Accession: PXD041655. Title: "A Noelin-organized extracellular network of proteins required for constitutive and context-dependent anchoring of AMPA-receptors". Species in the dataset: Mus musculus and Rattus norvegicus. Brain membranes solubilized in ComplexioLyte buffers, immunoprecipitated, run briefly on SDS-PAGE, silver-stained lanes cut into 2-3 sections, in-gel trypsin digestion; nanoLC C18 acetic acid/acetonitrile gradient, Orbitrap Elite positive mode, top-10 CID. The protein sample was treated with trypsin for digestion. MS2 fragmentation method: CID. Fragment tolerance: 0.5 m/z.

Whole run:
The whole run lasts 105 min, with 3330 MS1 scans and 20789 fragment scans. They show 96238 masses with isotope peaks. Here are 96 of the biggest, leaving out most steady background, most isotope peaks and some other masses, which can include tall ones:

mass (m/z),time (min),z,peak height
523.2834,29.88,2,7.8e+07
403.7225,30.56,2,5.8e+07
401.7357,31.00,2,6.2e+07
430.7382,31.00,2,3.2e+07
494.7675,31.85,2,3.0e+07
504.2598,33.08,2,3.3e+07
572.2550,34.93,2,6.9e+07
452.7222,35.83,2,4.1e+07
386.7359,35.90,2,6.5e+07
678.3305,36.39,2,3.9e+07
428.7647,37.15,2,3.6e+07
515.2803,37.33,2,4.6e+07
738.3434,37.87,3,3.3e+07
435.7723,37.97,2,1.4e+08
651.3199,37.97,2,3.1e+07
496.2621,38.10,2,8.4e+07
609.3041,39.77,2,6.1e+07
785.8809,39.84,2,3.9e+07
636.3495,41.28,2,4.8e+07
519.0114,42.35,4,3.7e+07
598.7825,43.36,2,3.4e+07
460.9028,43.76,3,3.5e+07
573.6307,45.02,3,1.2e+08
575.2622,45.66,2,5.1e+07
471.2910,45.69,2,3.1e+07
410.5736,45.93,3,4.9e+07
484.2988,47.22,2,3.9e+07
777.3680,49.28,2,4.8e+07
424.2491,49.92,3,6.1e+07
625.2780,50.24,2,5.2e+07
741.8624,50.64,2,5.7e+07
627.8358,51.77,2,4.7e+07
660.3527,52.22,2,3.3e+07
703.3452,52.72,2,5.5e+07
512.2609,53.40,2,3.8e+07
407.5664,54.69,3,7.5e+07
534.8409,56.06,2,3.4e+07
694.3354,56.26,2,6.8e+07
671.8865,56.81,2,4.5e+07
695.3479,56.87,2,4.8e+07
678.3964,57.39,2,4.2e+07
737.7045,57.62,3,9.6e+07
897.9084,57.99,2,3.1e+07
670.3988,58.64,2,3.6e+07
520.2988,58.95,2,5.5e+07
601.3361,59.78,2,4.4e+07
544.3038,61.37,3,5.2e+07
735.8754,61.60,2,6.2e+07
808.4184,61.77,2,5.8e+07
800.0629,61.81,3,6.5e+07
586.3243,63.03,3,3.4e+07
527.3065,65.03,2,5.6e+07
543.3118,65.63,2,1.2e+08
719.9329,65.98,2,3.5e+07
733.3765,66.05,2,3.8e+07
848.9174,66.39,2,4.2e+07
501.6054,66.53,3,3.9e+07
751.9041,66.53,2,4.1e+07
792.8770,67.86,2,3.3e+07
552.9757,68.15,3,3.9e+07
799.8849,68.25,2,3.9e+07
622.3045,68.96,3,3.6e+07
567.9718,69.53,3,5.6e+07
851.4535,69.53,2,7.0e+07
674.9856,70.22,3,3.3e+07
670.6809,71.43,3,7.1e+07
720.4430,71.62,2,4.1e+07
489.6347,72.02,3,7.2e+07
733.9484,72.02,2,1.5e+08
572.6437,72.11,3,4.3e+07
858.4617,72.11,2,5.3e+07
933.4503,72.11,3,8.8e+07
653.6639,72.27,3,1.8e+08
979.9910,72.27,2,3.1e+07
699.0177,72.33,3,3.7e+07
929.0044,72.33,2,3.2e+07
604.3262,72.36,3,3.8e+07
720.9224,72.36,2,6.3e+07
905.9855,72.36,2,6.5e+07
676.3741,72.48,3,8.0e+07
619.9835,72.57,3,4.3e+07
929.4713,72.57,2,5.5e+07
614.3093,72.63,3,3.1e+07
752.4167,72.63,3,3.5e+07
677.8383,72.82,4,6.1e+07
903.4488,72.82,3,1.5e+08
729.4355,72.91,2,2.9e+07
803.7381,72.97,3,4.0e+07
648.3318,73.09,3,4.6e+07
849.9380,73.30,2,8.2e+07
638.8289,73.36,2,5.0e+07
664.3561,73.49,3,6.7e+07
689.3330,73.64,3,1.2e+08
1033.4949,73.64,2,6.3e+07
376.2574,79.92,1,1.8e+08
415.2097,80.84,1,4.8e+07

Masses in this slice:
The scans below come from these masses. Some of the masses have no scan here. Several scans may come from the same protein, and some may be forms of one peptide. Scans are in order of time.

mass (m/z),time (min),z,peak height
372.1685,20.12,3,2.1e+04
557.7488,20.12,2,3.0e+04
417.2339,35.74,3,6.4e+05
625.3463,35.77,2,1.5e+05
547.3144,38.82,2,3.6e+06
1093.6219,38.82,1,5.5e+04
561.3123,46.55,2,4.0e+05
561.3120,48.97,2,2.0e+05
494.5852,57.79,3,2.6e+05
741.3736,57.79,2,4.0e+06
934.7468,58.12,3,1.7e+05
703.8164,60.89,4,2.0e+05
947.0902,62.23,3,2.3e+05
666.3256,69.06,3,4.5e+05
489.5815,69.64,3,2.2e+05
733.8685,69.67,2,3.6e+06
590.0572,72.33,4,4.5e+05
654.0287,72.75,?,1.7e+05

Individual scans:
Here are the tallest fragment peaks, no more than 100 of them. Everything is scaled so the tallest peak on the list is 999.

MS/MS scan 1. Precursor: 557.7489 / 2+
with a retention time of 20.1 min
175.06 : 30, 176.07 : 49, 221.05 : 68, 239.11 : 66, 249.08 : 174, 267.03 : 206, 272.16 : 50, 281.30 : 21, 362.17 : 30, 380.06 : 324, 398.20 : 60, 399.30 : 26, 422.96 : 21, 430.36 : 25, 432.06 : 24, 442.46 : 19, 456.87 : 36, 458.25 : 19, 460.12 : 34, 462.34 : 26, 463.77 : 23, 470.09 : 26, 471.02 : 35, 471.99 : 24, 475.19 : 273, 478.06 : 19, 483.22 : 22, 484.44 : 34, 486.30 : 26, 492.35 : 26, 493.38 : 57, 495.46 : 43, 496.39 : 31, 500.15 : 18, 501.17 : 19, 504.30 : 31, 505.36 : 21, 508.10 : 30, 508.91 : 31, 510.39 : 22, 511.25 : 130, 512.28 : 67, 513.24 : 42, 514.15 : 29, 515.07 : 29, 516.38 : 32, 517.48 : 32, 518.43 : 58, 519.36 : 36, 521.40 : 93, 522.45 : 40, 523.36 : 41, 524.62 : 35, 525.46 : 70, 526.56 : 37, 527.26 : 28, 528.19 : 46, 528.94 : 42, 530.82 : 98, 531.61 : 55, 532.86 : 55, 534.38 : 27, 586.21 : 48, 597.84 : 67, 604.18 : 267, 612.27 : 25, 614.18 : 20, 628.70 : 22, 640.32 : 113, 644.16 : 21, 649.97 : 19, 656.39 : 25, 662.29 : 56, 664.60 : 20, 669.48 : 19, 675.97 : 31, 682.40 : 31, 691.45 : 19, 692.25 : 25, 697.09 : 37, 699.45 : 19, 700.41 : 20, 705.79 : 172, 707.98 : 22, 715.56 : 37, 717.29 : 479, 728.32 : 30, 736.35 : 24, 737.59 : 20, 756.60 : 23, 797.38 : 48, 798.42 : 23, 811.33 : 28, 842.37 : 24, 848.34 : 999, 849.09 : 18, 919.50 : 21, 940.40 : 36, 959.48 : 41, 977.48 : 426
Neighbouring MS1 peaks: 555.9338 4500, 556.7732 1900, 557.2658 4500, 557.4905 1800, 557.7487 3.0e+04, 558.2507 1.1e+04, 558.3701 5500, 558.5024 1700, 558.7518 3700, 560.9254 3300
Proposed sequence: HEMLEGNER (99%)
Peaks accounted for:
175.06	y1
239.11	a2
249.08	b2-H2O
267.03	b2
380.06	b3-H2O
398.20	b3
475.19	y4
511.25	b4
586.21	y5-H2O
604.18	y5
640.32	b5
717.29	y6
811.33	b7
848.34	y7
940.40	b8
977.48	y8

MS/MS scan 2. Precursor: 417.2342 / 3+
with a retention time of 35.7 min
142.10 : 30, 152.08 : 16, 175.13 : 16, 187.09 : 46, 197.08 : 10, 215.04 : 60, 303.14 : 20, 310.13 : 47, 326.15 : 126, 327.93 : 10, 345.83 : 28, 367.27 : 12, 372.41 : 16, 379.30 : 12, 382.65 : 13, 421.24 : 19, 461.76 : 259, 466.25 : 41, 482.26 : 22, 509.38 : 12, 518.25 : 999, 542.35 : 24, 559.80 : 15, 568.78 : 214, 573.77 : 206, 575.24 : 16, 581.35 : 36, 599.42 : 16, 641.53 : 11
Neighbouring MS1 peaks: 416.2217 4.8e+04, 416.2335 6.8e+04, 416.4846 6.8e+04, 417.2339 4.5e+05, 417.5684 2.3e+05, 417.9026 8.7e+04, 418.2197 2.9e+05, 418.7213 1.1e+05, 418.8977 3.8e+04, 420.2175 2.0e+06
Proposed sequence: LTIVGDGKYGAR (99%)
Peaks accounted for:
187.09	a2
215.04	b2
303.14	y3
310.13	b3-H2O
326.15	y6++
345.83	y10+++
461.76	y9++
466.25	y4
518.25	y10++
568.78	y11++
581.35	b6-H2O

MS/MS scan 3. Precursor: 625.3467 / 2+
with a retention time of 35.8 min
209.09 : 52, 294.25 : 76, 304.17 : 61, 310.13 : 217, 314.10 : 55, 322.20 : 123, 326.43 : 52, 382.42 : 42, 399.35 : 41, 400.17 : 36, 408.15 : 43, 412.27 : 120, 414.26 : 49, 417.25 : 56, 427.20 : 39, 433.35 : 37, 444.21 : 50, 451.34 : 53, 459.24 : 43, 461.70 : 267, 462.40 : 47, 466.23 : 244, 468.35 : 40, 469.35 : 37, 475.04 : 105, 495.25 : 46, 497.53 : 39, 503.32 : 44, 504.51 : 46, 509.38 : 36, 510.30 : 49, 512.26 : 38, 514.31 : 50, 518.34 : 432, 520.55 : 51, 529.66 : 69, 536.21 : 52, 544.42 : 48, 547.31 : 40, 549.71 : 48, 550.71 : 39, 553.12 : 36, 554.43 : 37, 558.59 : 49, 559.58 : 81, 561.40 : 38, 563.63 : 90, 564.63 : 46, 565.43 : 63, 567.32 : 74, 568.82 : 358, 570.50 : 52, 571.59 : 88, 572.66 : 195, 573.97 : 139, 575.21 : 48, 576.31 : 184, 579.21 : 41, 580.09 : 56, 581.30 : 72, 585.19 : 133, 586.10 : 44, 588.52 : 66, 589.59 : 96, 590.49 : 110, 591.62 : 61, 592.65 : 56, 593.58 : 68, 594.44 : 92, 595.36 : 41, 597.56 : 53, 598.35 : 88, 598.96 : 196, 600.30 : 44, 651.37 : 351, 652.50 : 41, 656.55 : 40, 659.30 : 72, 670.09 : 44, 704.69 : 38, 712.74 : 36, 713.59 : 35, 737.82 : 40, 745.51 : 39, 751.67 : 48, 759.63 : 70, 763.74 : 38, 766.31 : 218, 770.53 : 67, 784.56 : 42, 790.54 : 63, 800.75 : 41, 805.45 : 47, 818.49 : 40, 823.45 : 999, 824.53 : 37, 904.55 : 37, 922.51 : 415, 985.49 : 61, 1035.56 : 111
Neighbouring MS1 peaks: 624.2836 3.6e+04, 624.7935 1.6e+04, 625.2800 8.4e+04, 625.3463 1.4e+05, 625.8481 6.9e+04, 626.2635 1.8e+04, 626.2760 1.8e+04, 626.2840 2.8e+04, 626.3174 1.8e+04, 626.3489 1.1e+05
Same neutral mass as scan 2, in a different charge state and at about the same time. Shared peaks include scan 2's y4, y9++, y10++ and y11++.
Proposed sequence: LTIVGDGKYGAR (99%)
Peaks accounted for:
310.13	b3-H2O
399.35	a4
412.27	y8++
427.20	b4
461.70	y9++
466.23	y4
518.34	y10++
568.82	y11++
576.31	y5-H2O
581.30	b6-H2O
594.44	y5
595.36	y5 isotope
651.37	y6
652.50	y6 isotope
766.31	y7
784.56	b8
805.45	y8-H2O
823.45	y8
824.53	y8 isotope
904.55	y9-H2O
922.51	y9
1035.56	y10

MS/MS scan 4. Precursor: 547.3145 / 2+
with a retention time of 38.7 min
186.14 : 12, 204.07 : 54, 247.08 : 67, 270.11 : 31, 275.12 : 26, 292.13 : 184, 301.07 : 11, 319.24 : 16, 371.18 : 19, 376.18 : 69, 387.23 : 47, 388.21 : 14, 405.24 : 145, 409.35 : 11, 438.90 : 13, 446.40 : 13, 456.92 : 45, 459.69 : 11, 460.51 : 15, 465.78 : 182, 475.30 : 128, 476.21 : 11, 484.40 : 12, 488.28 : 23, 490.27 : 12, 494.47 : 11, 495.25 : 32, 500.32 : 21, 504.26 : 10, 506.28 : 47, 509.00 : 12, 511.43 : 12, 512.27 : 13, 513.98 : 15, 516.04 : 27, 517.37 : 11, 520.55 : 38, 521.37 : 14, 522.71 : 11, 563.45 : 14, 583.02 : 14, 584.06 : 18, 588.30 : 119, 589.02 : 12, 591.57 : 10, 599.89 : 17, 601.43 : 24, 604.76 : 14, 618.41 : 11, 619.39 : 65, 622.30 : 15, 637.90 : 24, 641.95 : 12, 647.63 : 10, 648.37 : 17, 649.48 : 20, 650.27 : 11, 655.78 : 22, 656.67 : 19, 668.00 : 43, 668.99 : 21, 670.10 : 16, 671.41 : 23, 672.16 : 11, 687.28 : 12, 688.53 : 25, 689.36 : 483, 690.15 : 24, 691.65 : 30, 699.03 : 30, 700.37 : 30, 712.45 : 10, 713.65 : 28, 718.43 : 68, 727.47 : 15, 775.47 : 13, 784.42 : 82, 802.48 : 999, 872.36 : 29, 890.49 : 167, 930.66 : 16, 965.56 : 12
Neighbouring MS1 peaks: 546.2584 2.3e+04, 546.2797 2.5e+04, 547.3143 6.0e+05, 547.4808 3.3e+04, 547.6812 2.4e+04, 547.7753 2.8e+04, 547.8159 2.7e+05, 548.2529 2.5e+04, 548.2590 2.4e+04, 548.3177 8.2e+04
Proposed sequence: YKLTIVGDGK (99%)
Peaks accounted for:
204.07	y2
275.12	b2-NH3
292.13	b2
376.18	y4
387.23	b3-H2O
405.24	b3
465.78	y9++
475.30	y5
476.21	y5 isotope
488.28	b4-H2O
506.28	b4
588.30	y6
601.43	b5-H2O
619.39	b5
671.41	y7-H2O
689.36	y7
700.37	b6-H2O
718.43	b6
784.42	y8-H2O
802.48	y8
890.49	b8

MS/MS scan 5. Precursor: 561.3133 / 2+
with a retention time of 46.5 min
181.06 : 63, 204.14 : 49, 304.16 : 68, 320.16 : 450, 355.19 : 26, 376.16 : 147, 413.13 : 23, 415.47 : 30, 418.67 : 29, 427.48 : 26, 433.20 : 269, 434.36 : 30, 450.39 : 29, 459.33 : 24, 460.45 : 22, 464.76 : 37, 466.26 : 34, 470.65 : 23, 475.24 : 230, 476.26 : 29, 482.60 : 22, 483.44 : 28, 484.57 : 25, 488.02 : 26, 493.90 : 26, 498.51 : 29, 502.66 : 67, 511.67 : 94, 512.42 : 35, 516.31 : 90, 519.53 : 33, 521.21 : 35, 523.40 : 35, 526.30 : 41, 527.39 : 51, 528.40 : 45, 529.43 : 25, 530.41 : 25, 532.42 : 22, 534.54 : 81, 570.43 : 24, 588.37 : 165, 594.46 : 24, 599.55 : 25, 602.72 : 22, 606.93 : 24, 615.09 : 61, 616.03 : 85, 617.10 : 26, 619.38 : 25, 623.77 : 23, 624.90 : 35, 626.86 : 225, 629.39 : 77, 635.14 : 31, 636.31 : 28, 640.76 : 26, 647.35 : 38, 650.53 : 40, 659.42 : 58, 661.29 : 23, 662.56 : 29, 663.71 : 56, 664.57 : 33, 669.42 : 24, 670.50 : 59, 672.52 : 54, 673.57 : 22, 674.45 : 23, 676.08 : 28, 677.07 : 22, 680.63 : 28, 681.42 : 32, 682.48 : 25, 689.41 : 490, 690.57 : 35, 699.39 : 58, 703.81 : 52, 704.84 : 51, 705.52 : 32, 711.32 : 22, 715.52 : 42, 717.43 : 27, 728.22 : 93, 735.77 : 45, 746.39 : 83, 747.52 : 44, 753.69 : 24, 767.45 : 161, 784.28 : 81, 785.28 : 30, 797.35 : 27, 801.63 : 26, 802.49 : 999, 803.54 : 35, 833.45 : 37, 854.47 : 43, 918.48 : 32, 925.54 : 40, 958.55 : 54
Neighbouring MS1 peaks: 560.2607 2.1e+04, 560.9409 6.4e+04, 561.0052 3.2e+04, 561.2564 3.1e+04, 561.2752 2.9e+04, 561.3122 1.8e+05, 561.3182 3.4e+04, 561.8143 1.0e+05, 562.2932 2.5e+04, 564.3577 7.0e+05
Relative to scan 4, the neutral mass is about 28.00 Da heavier. Recurring here: that scan's y2, y4, y5, y6, y7 and y8. Moved by the same mass: scan 4's b2 to 320.16, b3 to 433.20, b5 to 647.35, b6 to 746.39, b8 to 918.48.
Proposed sequence: YK(fo)LTIVGDGK (85%); or (fo)-YKLTIVGDGK (5%)
Peaks accounted for, assuming the first:
204.14	y2
320.16	b2
376.16	y4
433.20	b3
434.36	b3 isotope
475.24	y5
476.26	y5 isotope
516.31	b4-H2O
588.37	y6
629.39	b5-H2O
647.35	b5
689.41	y7
690.57	y7 isotope
746.39	b6
747.52	b6 isotope
802.49	y8
918.48	b8

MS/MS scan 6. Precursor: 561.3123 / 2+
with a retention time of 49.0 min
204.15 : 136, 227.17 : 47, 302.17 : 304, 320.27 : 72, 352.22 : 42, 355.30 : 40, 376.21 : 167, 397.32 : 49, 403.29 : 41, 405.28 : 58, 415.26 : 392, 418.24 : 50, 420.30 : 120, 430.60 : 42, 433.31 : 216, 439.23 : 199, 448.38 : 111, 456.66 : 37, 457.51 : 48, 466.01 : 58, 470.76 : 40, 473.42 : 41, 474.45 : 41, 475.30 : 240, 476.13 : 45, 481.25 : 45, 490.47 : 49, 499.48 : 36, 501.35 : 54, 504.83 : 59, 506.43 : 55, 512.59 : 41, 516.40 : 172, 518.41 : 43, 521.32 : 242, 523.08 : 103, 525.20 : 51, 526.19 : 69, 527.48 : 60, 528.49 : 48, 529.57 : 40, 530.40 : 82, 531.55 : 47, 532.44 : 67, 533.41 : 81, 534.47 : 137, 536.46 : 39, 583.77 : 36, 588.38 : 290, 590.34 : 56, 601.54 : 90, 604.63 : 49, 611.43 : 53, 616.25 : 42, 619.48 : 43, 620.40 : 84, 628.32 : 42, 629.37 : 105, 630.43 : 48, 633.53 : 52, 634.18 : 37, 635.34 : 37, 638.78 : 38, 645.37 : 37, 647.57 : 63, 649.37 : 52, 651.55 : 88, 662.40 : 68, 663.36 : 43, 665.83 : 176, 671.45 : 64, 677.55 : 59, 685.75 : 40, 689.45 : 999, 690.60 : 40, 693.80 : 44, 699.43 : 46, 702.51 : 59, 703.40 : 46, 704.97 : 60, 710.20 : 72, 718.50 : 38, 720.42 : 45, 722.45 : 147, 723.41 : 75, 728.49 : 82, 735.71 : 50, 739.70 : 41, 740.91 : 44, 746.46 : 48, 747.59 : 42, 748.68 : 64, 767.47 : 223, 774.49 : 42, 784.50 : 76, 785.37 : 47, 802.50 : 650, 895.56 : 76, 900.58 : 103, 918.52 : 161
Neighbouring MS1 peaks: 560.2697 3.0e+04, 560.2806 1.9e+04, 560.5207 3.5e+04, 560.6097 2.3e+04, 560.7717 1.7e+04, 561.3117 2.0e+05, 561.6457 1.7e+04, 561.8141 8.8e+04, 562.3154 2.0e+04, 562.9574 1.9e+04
Same precursor as scan 5, but 2 min later. Shared peaks include that scan's b6, b8, y2, y4, y5, y6, y7 and y8.
Proposed sequence: YK(fo)LTIVGDGK (55%); or (fo)-YKLTIVGDGK (35%)
Peaks accounted for, assuming the first:
204.15	y2
302.17	b2-H2O
320.27	b2
376.21	y4
405.28	a3
415.26	b3-H2O
433.31	b3
475.30	y5
476.13	y5 isotope
506.43	a4
516.40	b4-H2O
534.47	b4
588.38	y6
629.37	b5-H2O
671.45	y7-H2O
689.45	y7
690.60	y7 isotope
728.49	b6-H2O
746.46	b6
784.50	y8-H2O
785.37	y8-H2O isotope
802.50	y8
900.58	b8-H2O
918.52	b8

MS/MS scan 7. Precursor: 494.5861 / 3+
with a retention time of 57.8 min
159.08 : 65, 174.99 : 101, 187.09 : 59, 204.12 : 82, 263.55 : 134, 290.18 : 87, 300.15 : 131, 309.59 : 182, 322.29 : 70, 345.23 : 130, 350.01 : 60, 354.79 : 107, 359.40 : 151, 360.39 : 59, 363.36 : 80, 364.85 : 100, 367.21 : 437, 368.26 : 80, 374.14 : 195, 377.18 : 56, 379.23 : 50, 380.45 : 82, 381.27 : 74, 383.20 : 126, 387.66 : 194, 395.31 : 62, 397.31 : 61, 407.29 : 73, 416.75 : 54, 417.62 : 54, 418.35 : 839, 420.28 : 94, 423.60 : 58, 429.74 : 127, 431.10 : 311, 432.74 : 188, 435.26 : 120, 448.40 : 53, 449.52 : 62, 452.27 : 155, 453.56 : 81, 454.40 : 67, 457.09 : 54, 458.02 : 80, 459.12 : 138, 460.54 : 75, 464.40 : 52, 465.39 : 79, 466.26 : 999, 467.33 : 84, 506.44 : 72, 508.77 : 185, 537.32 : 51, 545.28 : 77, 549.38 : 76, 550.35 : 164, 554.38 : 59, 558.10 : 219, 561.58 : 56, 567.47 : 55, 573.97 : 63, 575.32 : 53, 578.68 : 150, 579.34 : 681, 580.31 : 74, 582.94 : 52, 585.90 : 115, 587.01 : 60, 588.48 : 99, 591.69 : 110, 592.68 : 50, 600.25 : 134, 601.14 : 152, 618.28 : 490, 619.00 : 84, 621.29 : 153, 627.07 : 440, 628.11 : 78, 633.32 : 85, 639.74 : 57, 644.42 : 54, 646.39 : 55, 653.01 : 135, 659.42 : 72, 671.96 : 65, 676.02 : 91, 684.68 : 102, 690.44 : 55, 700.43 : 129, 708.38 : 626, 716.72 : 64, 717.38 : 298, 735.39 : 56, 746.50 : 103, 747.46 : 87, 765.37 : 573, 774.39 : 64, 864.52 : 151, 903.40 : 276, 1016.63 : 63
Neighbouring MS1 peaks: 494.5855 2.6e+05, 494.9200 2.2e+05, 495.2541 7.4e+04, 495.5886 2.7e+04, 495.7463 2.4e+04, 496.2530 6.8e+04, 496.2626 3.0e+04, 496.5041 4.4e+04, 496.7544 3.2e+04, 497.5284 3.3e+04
Proposed sequence: IWNGM(ox)VGELVYGK (99%)
Peaks accounted for:
159.08	imm W
187.09	y2-NH3
204.12	y2
290.18	y5++
300.15	b2
354.79	y6++
359.40	b6++
367.21	y3
368.26	y3 isotope
383.20	y7++
387.66	b7++
432.74	y8++
452.27	b8++
466.26	y4
467.33	y4 isotope
506.44	y9++
508.77	b9++
579.34	y5
580.31	y5 isotope
591.69	y11++
600.25	b5-H2O
618.28	b5
708.38	y6
717.38	b6
765.37	y7
774.39	b7
864.52	y8
903.40	b8
1016.63	b9

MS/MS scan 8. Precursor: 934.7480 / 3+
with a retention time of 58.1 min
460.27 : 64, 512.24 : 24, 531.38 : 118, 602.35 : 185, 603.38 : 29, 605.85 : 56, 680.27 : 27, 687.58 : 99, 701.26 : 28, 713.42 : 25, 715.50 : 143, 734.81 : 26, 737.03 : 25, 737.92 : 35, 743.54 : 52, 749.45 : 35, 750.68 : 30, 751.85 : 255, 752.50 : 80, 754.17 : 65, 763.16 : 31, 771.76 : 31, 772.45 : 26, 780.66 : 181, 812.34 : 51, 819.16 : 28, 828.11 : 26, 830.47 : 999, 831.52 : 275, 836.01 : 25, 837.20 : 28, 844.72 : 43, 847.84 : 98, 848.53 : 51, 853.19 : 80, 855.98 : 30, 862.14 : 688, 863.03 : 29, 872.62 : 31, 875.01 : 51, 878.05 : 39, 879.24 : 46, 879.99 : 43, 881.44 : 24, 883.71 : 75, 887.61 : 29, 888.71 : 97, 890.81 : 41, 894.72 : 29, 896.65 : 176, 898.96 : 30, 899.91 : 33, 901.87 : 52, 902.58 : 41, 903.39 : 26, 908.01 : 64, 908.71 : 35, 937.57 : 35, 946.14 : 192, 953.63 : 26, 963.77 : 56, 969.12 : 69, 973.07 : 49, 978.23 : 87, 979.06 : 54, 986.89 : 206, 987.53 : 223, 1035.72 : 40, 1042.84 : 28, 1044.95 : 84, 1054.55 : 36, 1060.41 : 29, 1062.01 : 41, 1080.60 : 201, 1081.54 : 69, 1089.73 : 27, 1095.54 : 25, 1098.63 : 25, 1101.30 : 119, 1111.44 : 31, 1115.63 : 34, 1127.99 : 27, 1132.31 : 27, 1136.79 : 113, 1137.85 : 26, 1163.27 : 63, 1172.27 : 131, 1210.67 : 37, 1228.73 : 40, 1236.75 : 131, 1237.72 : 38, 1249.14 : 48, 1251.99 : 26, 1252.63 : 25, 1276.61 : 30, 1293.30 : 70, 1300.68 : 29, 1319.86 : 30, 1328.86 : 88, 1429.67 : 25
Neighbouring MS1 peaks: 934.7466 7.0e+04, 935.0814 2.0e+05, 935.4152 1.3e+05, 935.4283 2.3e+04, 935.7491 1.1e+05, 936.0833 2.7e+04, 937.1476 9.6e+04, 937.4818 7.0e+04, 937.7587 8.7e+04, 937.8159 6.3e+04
Proposed sequence: NHEMLEGNERYEGYC(triox)VDLAAEIAK (90%)
Peaks accounted for:
460.27	y4
512.24	b4
531.38	y5
602.35	y6
603.38	y6 isotope
687.58	b11++
715.50	y7
751.85	b12++
780.66	b13++
830.47	y8
831.52	y8 isotope
862.14	b14++
875.01	y15++
978.23	b16-H2O++
986.89	b16++
1054.55	b9
1080.60	y10
1081.54	y10 isotope
1101.30	b18++
1136.79	b19++
1172.27	b20++
1210.67	b10
1236.75	b21++
1300.68	y12
1328.86	b23++
1429.67	y13

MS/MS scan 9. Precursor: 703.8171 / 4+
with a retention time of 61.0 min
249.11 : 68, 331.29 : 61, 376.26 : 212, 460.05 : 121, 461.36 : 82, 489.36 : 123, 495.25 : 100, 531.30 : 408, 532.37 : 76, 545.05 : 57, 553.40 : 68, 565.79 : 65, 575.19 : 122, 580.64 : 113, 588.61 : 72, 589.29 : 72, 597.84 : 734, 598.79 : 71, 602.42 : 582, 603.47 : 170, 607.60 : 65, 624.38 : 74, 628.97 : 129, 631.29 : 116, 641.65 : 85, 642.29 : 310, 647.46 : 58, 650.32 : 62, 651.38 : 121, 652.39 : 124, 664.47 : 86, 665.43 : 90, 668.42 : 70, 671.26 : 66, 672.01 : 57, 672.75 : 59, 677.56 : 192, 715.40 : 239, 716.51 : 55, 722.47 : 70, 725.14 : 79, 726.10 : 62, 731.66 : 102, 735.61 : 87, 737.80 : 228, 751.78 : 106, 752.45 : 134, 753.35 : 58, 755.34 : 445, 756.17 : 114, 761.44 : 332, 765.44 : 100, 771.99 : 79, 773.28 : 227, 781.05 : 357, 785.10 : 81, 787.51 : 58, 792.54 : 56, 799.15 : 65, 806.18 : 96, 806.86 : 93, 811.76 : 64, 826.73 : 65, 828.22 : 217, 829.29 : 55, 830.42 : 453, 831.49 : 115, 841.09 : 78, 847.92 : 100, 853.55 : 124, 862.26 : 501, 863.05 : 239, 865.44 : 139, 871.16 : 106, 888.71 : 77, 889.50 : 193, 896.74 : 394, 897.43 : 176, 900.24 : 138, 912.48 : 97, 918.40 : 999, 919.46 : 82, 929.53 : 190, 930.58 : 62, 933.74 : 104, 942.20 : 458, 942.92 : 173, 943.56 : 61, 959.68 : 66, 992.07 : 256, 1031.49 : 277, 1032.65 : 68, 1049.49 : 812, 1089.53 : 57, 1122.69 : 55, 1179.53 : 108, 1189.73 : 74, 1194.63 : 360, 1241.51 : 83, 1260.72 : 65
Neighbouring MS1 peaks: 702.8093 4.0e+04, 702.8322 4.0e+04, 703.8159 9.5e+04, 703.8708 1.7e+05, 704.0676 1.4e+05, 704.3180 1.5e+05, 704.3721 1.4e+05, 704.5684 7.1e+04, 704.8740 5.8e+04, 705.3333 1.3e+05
Against scan 8, the neutral mass is about 10.02 Da heavier. Shared peaks include that scan's b13++, b14++, y5, y6, y7 and y8. Shifted by that mass, divided by the ion's charge: that scan's b21++ to 1241.51.
Proposed sequence: N(deam)HEMLEGNERYEGYC(cam)VDLAAEIAK (75%); or NHEMLEGN(deam)ERYEGYC(cam)VDLAAEIAK (15%)
Peaks accounted for, assuming the first:
331.29	y3
495.25	b4-H2O
531.30	y5
532.37	y5 isotope
602.42	y6
603.47	y6 isotope
715.40	y7
716.51	y7 isotope
752.45	b12++
755.34	b6
756.17	b6 isotope
781.05	b13++
830.42	y8
831.49	y8 isotope
853.55	b14-H2O++
862.26	b14++
912.48	y9-NH3
929.53	y9
930.58	y9 isotope
942.20	b15++
992.07	b16++ or y17-H2O++
1049.49	b17++
1089.53	y10
1241.51	b21++

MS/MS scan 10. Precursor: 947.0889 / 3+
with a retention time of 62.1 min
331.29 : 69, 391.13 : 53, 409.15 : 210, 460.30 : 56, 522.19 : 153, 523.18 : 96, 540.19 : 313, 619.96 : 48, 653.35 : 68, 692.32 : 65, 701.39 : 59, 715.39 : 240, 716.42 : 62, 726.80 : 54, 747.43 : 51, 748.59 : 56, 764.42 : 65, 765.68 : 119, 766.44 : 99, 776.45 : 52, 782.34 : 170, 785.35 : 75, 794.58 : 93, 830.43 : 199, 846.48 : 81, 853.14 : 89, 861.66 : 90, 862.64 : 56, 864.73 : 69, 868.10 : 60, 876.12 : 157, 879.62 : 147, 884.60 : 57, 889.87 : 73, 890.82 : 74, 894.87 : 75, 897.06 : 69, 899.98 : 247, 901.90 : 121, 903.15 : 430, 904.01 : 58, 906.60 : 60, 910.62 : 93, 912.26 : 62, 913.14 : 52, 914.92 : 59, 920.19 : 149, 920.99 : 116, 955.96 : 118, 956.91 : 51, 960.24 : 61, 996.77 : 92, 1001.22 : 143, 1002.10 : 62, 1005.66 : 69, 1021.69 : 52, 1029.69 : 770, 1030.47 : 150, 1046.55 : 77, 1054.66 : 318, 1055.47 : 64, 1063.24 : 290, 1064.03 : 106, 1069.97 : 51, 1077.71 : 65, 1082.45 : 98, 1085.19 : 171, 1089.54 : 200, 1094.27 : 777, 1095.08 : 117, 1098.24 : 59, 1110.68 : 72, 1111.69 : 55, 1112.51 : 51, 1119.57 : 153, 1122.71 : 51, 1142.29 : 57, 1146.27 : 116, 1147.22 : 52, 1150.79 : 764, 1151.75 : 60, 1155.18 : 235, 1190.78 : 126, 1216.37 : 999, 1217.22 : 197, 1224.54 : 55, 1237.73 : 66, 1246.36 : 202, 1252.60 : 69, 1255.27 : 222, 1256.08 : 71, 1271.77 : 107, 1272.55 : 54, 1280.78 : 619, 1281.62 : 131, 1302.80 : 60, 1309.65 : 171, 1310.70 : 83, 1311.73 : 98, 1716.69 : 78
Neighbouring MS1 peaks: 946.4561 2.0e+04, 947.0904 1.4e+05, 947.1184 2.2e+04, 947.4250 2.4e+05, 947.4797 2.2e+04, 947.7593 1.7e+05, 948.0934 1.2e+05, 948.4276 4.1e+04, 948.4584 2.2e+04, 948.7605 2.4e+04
Relative to scan 8, this peptide measures about 37.02 Da heavier. Shared peaks include scan 8's y4, y7 and y8. Moved by the same mass, divided by the ion's charge: scan 8's b16++ to 1005.66, b18++ to 1119.57, b19++ to 1155.18, b20++ to 1190.78, b21++ to 1255.27.
Proposed sequence: (fo)-NHEMLEGNERYEGYC(cam)VDLAAEIAK (85%)
Peaks accounted for:
331.29	y3
391.13	b3-H2O
409.15	b3
460.30	y4
522.19	b4-H2O
540.19	b4
619.96	b10++
653.35	b5
701.39	b11++
715.39	y7
716.42	y7 isotope
765.68	b12++
782.34	b6
785.35	b13-H2O++
794.58	b13++
830.43	y8
876.12	b14++
879.62	y15++
899.98	y23+++
955.96	b15++
1001.22	y17++
1005.66	b16++
1029.69	y18++
1063.24	b17++
1082.45	b9
1085.19	y19-H2O++
1089.54	y10
1094.27	y19++
1119.57	b18++
1150.79	y20++
1155.18	b19++
1190.78	b20++
1216.37	y21++
1252.60	y11
1255.27	b21++
1271.77	y22-H2O++
1280.78	y22++
1309.65	y12
1310.70	y12 isotope
1311.73	b22++

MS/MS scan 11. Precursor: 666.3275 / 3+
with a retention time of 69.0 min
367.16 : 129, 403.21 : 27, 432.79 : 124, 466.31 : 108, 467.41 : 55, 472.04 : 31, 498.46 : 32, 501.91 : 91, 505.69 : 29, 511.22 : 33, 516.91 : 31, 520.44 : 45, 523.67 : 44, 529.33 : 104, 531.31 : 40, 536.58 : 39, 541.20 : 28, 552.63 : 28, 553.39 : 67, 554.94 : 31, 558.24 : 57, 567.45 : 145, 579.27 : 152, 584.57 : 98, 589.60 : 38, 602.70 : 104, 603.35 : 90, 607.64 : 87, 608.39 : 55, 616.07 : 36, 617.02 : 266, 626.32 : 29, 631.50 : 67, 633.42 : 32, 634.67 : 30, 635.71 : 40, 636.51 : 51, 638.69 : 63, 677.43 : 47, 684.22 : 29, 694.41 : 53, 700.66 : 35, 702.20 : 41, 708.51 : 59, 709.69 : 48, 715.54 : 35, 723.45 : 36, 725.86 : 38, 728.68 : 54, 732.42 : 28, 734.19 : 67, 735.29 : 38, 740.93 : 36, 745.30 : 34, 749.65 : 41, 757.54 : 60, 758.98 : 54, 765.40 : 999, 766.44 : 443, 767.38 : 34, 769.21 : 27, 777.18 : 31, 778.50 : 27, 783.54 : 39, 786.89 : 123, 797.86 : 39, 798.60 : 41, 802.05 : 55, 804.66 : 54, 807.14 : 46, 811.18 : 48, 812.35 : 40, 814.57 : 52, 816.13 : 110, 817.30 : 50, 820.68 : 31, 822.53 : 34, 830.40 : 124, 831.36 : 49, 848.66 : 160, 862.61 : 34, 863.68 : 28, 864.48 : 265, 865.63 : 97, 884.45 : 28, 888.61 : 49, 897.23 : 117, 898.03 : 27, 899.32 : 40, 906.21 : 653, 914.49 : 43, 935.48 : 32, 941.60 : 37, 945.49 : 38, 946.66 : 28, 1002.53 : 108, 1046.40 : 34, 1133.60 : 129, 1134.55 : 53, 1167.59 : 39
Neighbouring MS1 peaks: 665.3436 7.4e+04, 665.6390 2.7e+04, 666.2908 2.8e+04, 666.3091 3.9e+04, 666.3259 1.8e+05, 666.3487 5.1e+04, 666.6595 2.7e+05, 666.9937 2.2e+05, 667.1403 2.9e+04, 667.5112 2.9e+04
Relative to scan 7, this peptide measures about 515.22 Da heavier. Shared peaks include that scan's y3, y4, y5, y7, y8 and y8++. Moved by the same mass, divided by the ion's charge: that scan's b5 to 1133.60 (b10 here), b6++ to 617.02 (b11++ here).
Proposed sequence: DADTKIWN(deam)GMVGELVYGK (98%)
Peaks accounted for:
367.16	y3
403.21	b4
432.79	y8++
466.31	y4
501.91	b9++
531.31	b5
567.45	b10++
579.27	y5
584.57	y11++
617.02	b11++
626.32	b6-H2O
765.40	y7
816.13	b15++
830.40	b7
831.36	b7 isotope
848.66	y15++
864.48	y8
865.63	y8 isotope
897.23	b16++ or y16-H2O++
906.21	y16++
945.49	b8
946.66	b8 isotope
1002.53	b9
1133.60	b10
1134.55	b10 isotope
1167.59	y11

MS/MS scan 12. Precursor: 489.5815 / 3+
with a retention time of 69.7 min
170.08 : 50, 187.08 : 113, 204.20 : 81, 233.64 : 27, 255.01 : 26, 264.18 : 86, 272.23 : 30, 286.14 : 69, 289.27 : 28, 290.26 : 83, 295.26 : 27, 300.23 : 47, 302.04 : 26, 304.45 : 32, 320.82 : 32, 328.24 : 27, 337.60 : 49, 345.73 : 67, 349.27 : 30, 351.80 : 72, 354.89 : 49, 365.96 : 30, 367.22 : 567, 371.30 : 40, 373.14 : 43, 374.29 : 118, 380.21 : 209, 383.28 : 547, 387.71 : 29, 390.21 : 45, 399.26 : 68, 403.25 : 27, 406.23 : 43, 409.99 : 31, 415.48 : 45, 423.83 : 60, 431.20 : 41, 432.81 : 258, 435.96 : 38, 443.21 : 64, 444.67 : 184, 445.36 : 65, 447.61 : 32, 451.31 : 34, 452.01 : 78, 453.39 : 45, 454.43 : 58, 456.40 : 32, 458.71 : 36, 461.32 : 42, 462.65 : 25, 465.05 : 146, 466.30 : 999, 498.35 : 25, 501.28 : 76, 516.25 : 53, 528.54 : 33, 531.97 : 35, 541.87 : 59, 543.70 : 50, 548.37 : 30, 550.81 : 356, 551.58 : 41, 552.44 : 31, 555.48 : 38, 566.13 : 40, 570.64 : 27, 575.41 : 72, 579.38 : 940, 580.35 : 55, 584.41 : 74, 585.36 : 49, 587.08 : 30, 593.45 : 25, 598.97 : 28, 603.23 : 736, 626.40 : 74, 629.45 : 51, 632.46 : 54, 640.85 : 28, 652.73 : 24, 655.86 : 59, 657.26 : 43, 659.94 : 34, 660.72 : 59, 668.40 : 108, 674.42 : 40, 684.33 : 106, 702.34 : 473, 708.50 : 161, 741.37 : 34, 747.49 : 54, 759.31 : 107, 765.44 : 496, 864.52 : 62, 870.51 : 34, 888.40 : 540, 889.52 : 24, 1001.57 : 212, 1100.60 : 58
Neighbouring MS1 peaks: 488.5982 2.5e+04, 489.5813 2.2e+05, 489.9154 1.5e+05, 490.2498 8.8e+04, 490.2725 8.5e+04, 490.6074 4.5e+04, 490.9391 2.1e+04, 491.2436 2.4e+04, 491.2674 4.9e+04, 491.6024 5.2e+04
Compared with scan 11, the neutral mass is about 530.24 Da lighter. Shared peaks include scan 11's y3, y4, y5, y7, y8 and y8++. Shifted by that mass, divided by the ion's charge: scan 11's b7 to 300.23 (b2 here), b10 to 603.23 (b5 here), b15++ to 550.81 (b10++ here).
Proposed sequence: IWN(deam)GMVGELVYGK (98%)
Peaks accounted for:
187.08	y2-NH3
204.20	y2
272.23	a2
290.26	y5++
300.23	b2
367.22	y3
374.29	y7-H2O++
380.21	b7++
383.28	y7++
432.81	y8++
444.67	b8++
466.30	y4
550.81	b10++
579.38	y5
580.35	y5 isotope
603.23	b5
668.40	y12-H2O++
684.33	b6-H2O
702.34	b6
708.50	y6
759.31	b7
765.44	y7
864.52	y8
888.40	b8
889.52	b8 isotope
1001.57	b9
1100.60	b10

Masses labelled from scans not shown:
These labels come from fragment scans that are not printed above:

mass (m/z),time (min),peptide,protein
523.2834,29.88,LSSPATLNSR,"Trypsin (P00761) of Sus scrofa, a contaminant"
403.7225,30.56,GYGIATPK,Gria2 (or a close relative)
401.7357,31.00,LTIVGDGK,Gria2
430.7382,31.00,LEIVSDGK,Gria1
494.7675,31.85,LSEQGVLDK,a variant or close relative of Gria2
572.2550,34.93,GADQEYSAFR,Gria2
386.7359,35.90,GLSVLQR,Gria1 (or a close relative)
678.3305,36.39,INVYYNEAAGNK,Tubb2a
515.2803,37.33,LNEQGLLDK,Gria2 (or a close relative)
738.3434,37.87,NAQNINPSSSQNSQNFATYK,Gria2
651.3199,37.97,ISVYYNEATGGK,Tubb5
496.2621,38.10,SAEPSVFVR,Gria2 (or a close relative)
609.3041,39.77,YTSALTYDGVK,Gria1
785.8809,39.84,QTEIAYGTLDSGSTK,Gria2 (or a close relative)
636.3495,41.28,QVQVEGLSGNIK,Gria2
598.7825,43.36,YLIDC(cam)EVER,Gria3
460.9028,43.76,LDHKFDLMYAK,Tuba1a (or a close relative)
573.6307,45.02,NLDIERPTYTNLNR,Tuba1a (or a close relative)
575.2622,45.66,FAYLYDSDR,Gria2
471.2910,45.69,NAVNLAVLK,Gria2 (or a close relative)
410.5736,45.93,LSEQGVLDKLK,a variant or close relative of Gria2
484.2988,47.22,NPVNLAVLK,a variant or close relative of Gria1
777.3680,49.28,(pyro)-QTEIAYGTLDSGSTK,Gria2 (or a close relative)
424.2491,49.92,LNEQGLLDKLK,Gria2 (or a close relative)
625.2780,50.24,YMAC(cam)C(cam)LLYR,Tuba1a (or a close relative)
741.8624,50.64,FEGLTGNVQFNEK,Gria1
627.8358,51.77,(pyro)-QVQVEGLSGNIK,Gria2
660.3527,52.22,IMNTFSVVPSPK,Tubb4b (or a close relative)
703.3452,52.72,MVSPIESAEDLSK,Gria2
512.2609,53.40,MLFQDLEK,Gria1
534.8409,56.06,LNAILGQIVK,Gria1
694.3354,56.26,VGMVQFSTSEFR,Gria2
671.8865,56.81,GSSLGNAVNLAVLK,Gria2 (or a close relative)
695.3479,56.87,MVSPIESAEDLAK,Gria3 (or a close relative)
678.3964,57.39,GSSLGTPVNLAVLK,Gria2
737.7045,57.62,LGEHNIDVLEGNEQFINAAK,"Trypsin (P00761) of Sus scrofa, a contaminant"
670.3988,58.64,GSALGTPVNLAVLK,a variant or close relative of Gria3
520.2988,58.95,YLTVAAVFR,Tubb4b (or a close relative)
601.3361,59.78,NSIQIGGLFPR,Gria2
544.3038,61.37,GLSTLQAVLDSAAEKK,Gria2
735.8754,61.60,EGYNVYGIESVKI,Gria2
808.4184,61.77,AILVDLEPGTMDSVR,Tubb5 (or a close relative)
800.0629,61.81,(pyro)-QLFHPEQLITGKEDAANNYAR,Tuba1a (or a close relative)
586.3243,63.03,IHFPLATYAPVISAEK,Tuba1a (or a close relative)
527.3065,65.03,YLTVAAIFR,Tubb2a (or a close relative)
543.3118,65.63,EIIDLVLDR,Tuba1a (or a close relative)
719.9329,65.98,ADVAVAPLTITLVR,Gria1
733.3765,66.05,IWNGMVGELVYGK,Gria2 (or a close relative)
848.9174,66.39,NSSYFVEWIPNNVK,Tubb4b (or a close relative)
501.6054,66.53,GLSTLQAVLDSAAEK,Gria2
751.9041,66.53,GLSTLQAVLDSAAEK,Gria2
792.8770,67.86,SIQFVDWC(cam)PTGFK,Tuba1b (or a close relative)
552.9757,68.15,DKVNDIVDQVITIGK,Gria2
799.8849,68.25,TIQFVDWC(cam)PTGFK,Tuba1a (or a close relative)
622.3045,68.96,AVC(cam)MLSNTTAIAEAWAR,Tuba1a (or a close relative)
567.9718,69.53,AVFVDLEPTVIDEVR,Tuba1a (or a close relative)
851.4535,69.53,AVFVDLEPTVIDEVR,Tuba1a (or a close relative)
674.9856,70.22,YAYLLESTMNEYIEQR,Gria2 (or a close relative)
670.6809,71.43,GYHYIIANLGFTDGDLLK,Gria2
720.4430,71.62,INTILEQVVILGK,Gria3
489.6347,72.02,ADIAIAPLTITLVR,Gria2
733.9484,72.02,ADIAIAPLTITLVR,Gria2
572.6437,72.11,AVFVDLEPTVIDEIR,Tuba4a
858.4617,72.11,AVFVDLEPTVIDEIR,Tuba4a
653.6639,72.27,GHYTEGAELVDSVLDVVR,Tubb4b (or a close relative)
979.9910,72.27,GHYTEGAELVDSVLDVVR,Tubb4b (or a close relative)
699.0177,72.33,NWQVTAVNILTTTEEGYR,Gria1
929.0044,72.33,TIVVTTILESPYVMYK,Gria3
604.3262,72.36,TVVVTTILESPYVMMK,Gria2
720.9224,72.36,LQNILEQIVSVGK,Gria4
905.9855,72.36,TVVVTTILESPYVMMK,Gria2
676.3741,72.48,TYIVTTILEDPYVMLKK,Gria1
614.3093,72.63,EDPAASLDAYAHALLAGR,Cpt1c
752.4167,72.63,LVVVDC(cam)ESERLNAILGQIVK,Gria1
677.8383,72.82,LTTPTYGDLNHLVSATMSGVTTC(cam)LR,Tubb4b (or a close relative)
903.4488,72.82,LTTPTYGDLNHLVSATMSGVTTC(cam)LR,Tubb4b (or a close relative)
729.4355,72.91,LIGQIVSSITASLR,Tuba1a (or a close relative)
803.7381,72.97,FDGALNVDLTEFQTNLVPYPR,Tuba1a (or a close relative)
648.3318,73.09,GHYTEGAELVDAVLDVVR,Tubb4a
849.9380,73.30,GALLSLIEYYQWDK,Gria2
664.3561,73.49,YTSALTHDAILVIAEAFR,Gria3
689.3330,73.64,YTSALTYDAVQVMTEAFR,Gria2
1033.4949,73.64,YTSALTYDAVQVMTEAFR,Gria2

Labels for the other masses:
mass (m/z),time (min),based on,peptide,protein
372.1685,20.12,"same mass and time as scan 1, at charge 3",HEMLEGNER,Gria2
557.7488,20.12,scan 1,HEMLEGNER,Gria2
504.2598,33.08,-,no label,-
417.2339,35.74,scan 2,LTIVGDGKYGAR,Gria2
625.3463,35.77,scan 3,LTIVGDGKYGAR,Gria2
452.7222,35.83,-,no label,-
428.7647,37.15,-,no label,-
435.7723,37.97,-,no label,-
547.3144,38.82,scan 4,YKLTIVGDGK,Gria2
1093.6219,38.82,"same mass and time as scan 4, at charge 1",YKLTIVGDGK,Gria2
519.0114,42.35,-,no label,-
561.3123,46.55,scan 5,YK(fo)LTIVGDGK (site uncertain),Gria2
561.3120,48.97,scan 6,YK(fo)LTIVGDGK (site uncertain),Gria2
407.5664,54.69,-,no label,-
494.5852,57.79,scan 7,IWNGM(ox)VGELVYGK,Gria2 (or a close relative)
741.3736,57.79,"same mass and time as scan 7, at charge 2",IWNGM(ox)VGELVYGK,Gria2 (or a close relative)
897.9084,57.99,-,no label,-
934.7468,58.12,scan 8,NHEMLEGNERYEGYC(triox)VDLAAEIAK,Gria2
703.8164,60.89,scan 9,N(deam)HEMLEGNERYEGYC(cam)VDLAAEIAK (site uncertain),Gria2
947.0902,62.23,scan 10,(fo)-NHEMLEGNERYEGYC(cam)VDLAAEIAK,Gria2
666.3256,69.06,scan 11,DADTKIWN(deam)GMVGELVYGK,Gria2 (or a close relative)
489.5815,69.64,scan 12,IWN(deam)GMVGELVYGK,Gria2 (or a close relative)
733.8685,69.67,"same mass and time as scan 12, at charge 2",IWN(deam)GMVGELVYGK,Gria2 (or a close relative)
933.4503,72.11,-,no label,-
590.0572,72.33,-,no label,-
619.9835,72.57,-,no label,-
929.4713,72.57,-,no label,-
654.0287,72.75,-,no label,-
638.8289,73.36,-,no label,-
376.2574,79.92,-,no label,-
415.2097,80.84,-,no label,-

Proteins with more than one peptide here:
- Scans 1, 2, 3, 4, 5, 6, 7, 8, 9, 10, 11 and 12: 6 peptides of Glutamate receptor 2 (Gria2, P23819). These scans cover residues 432-455 and 461-492 of its 883 residues. 2 of the peptides could also come from a close relative.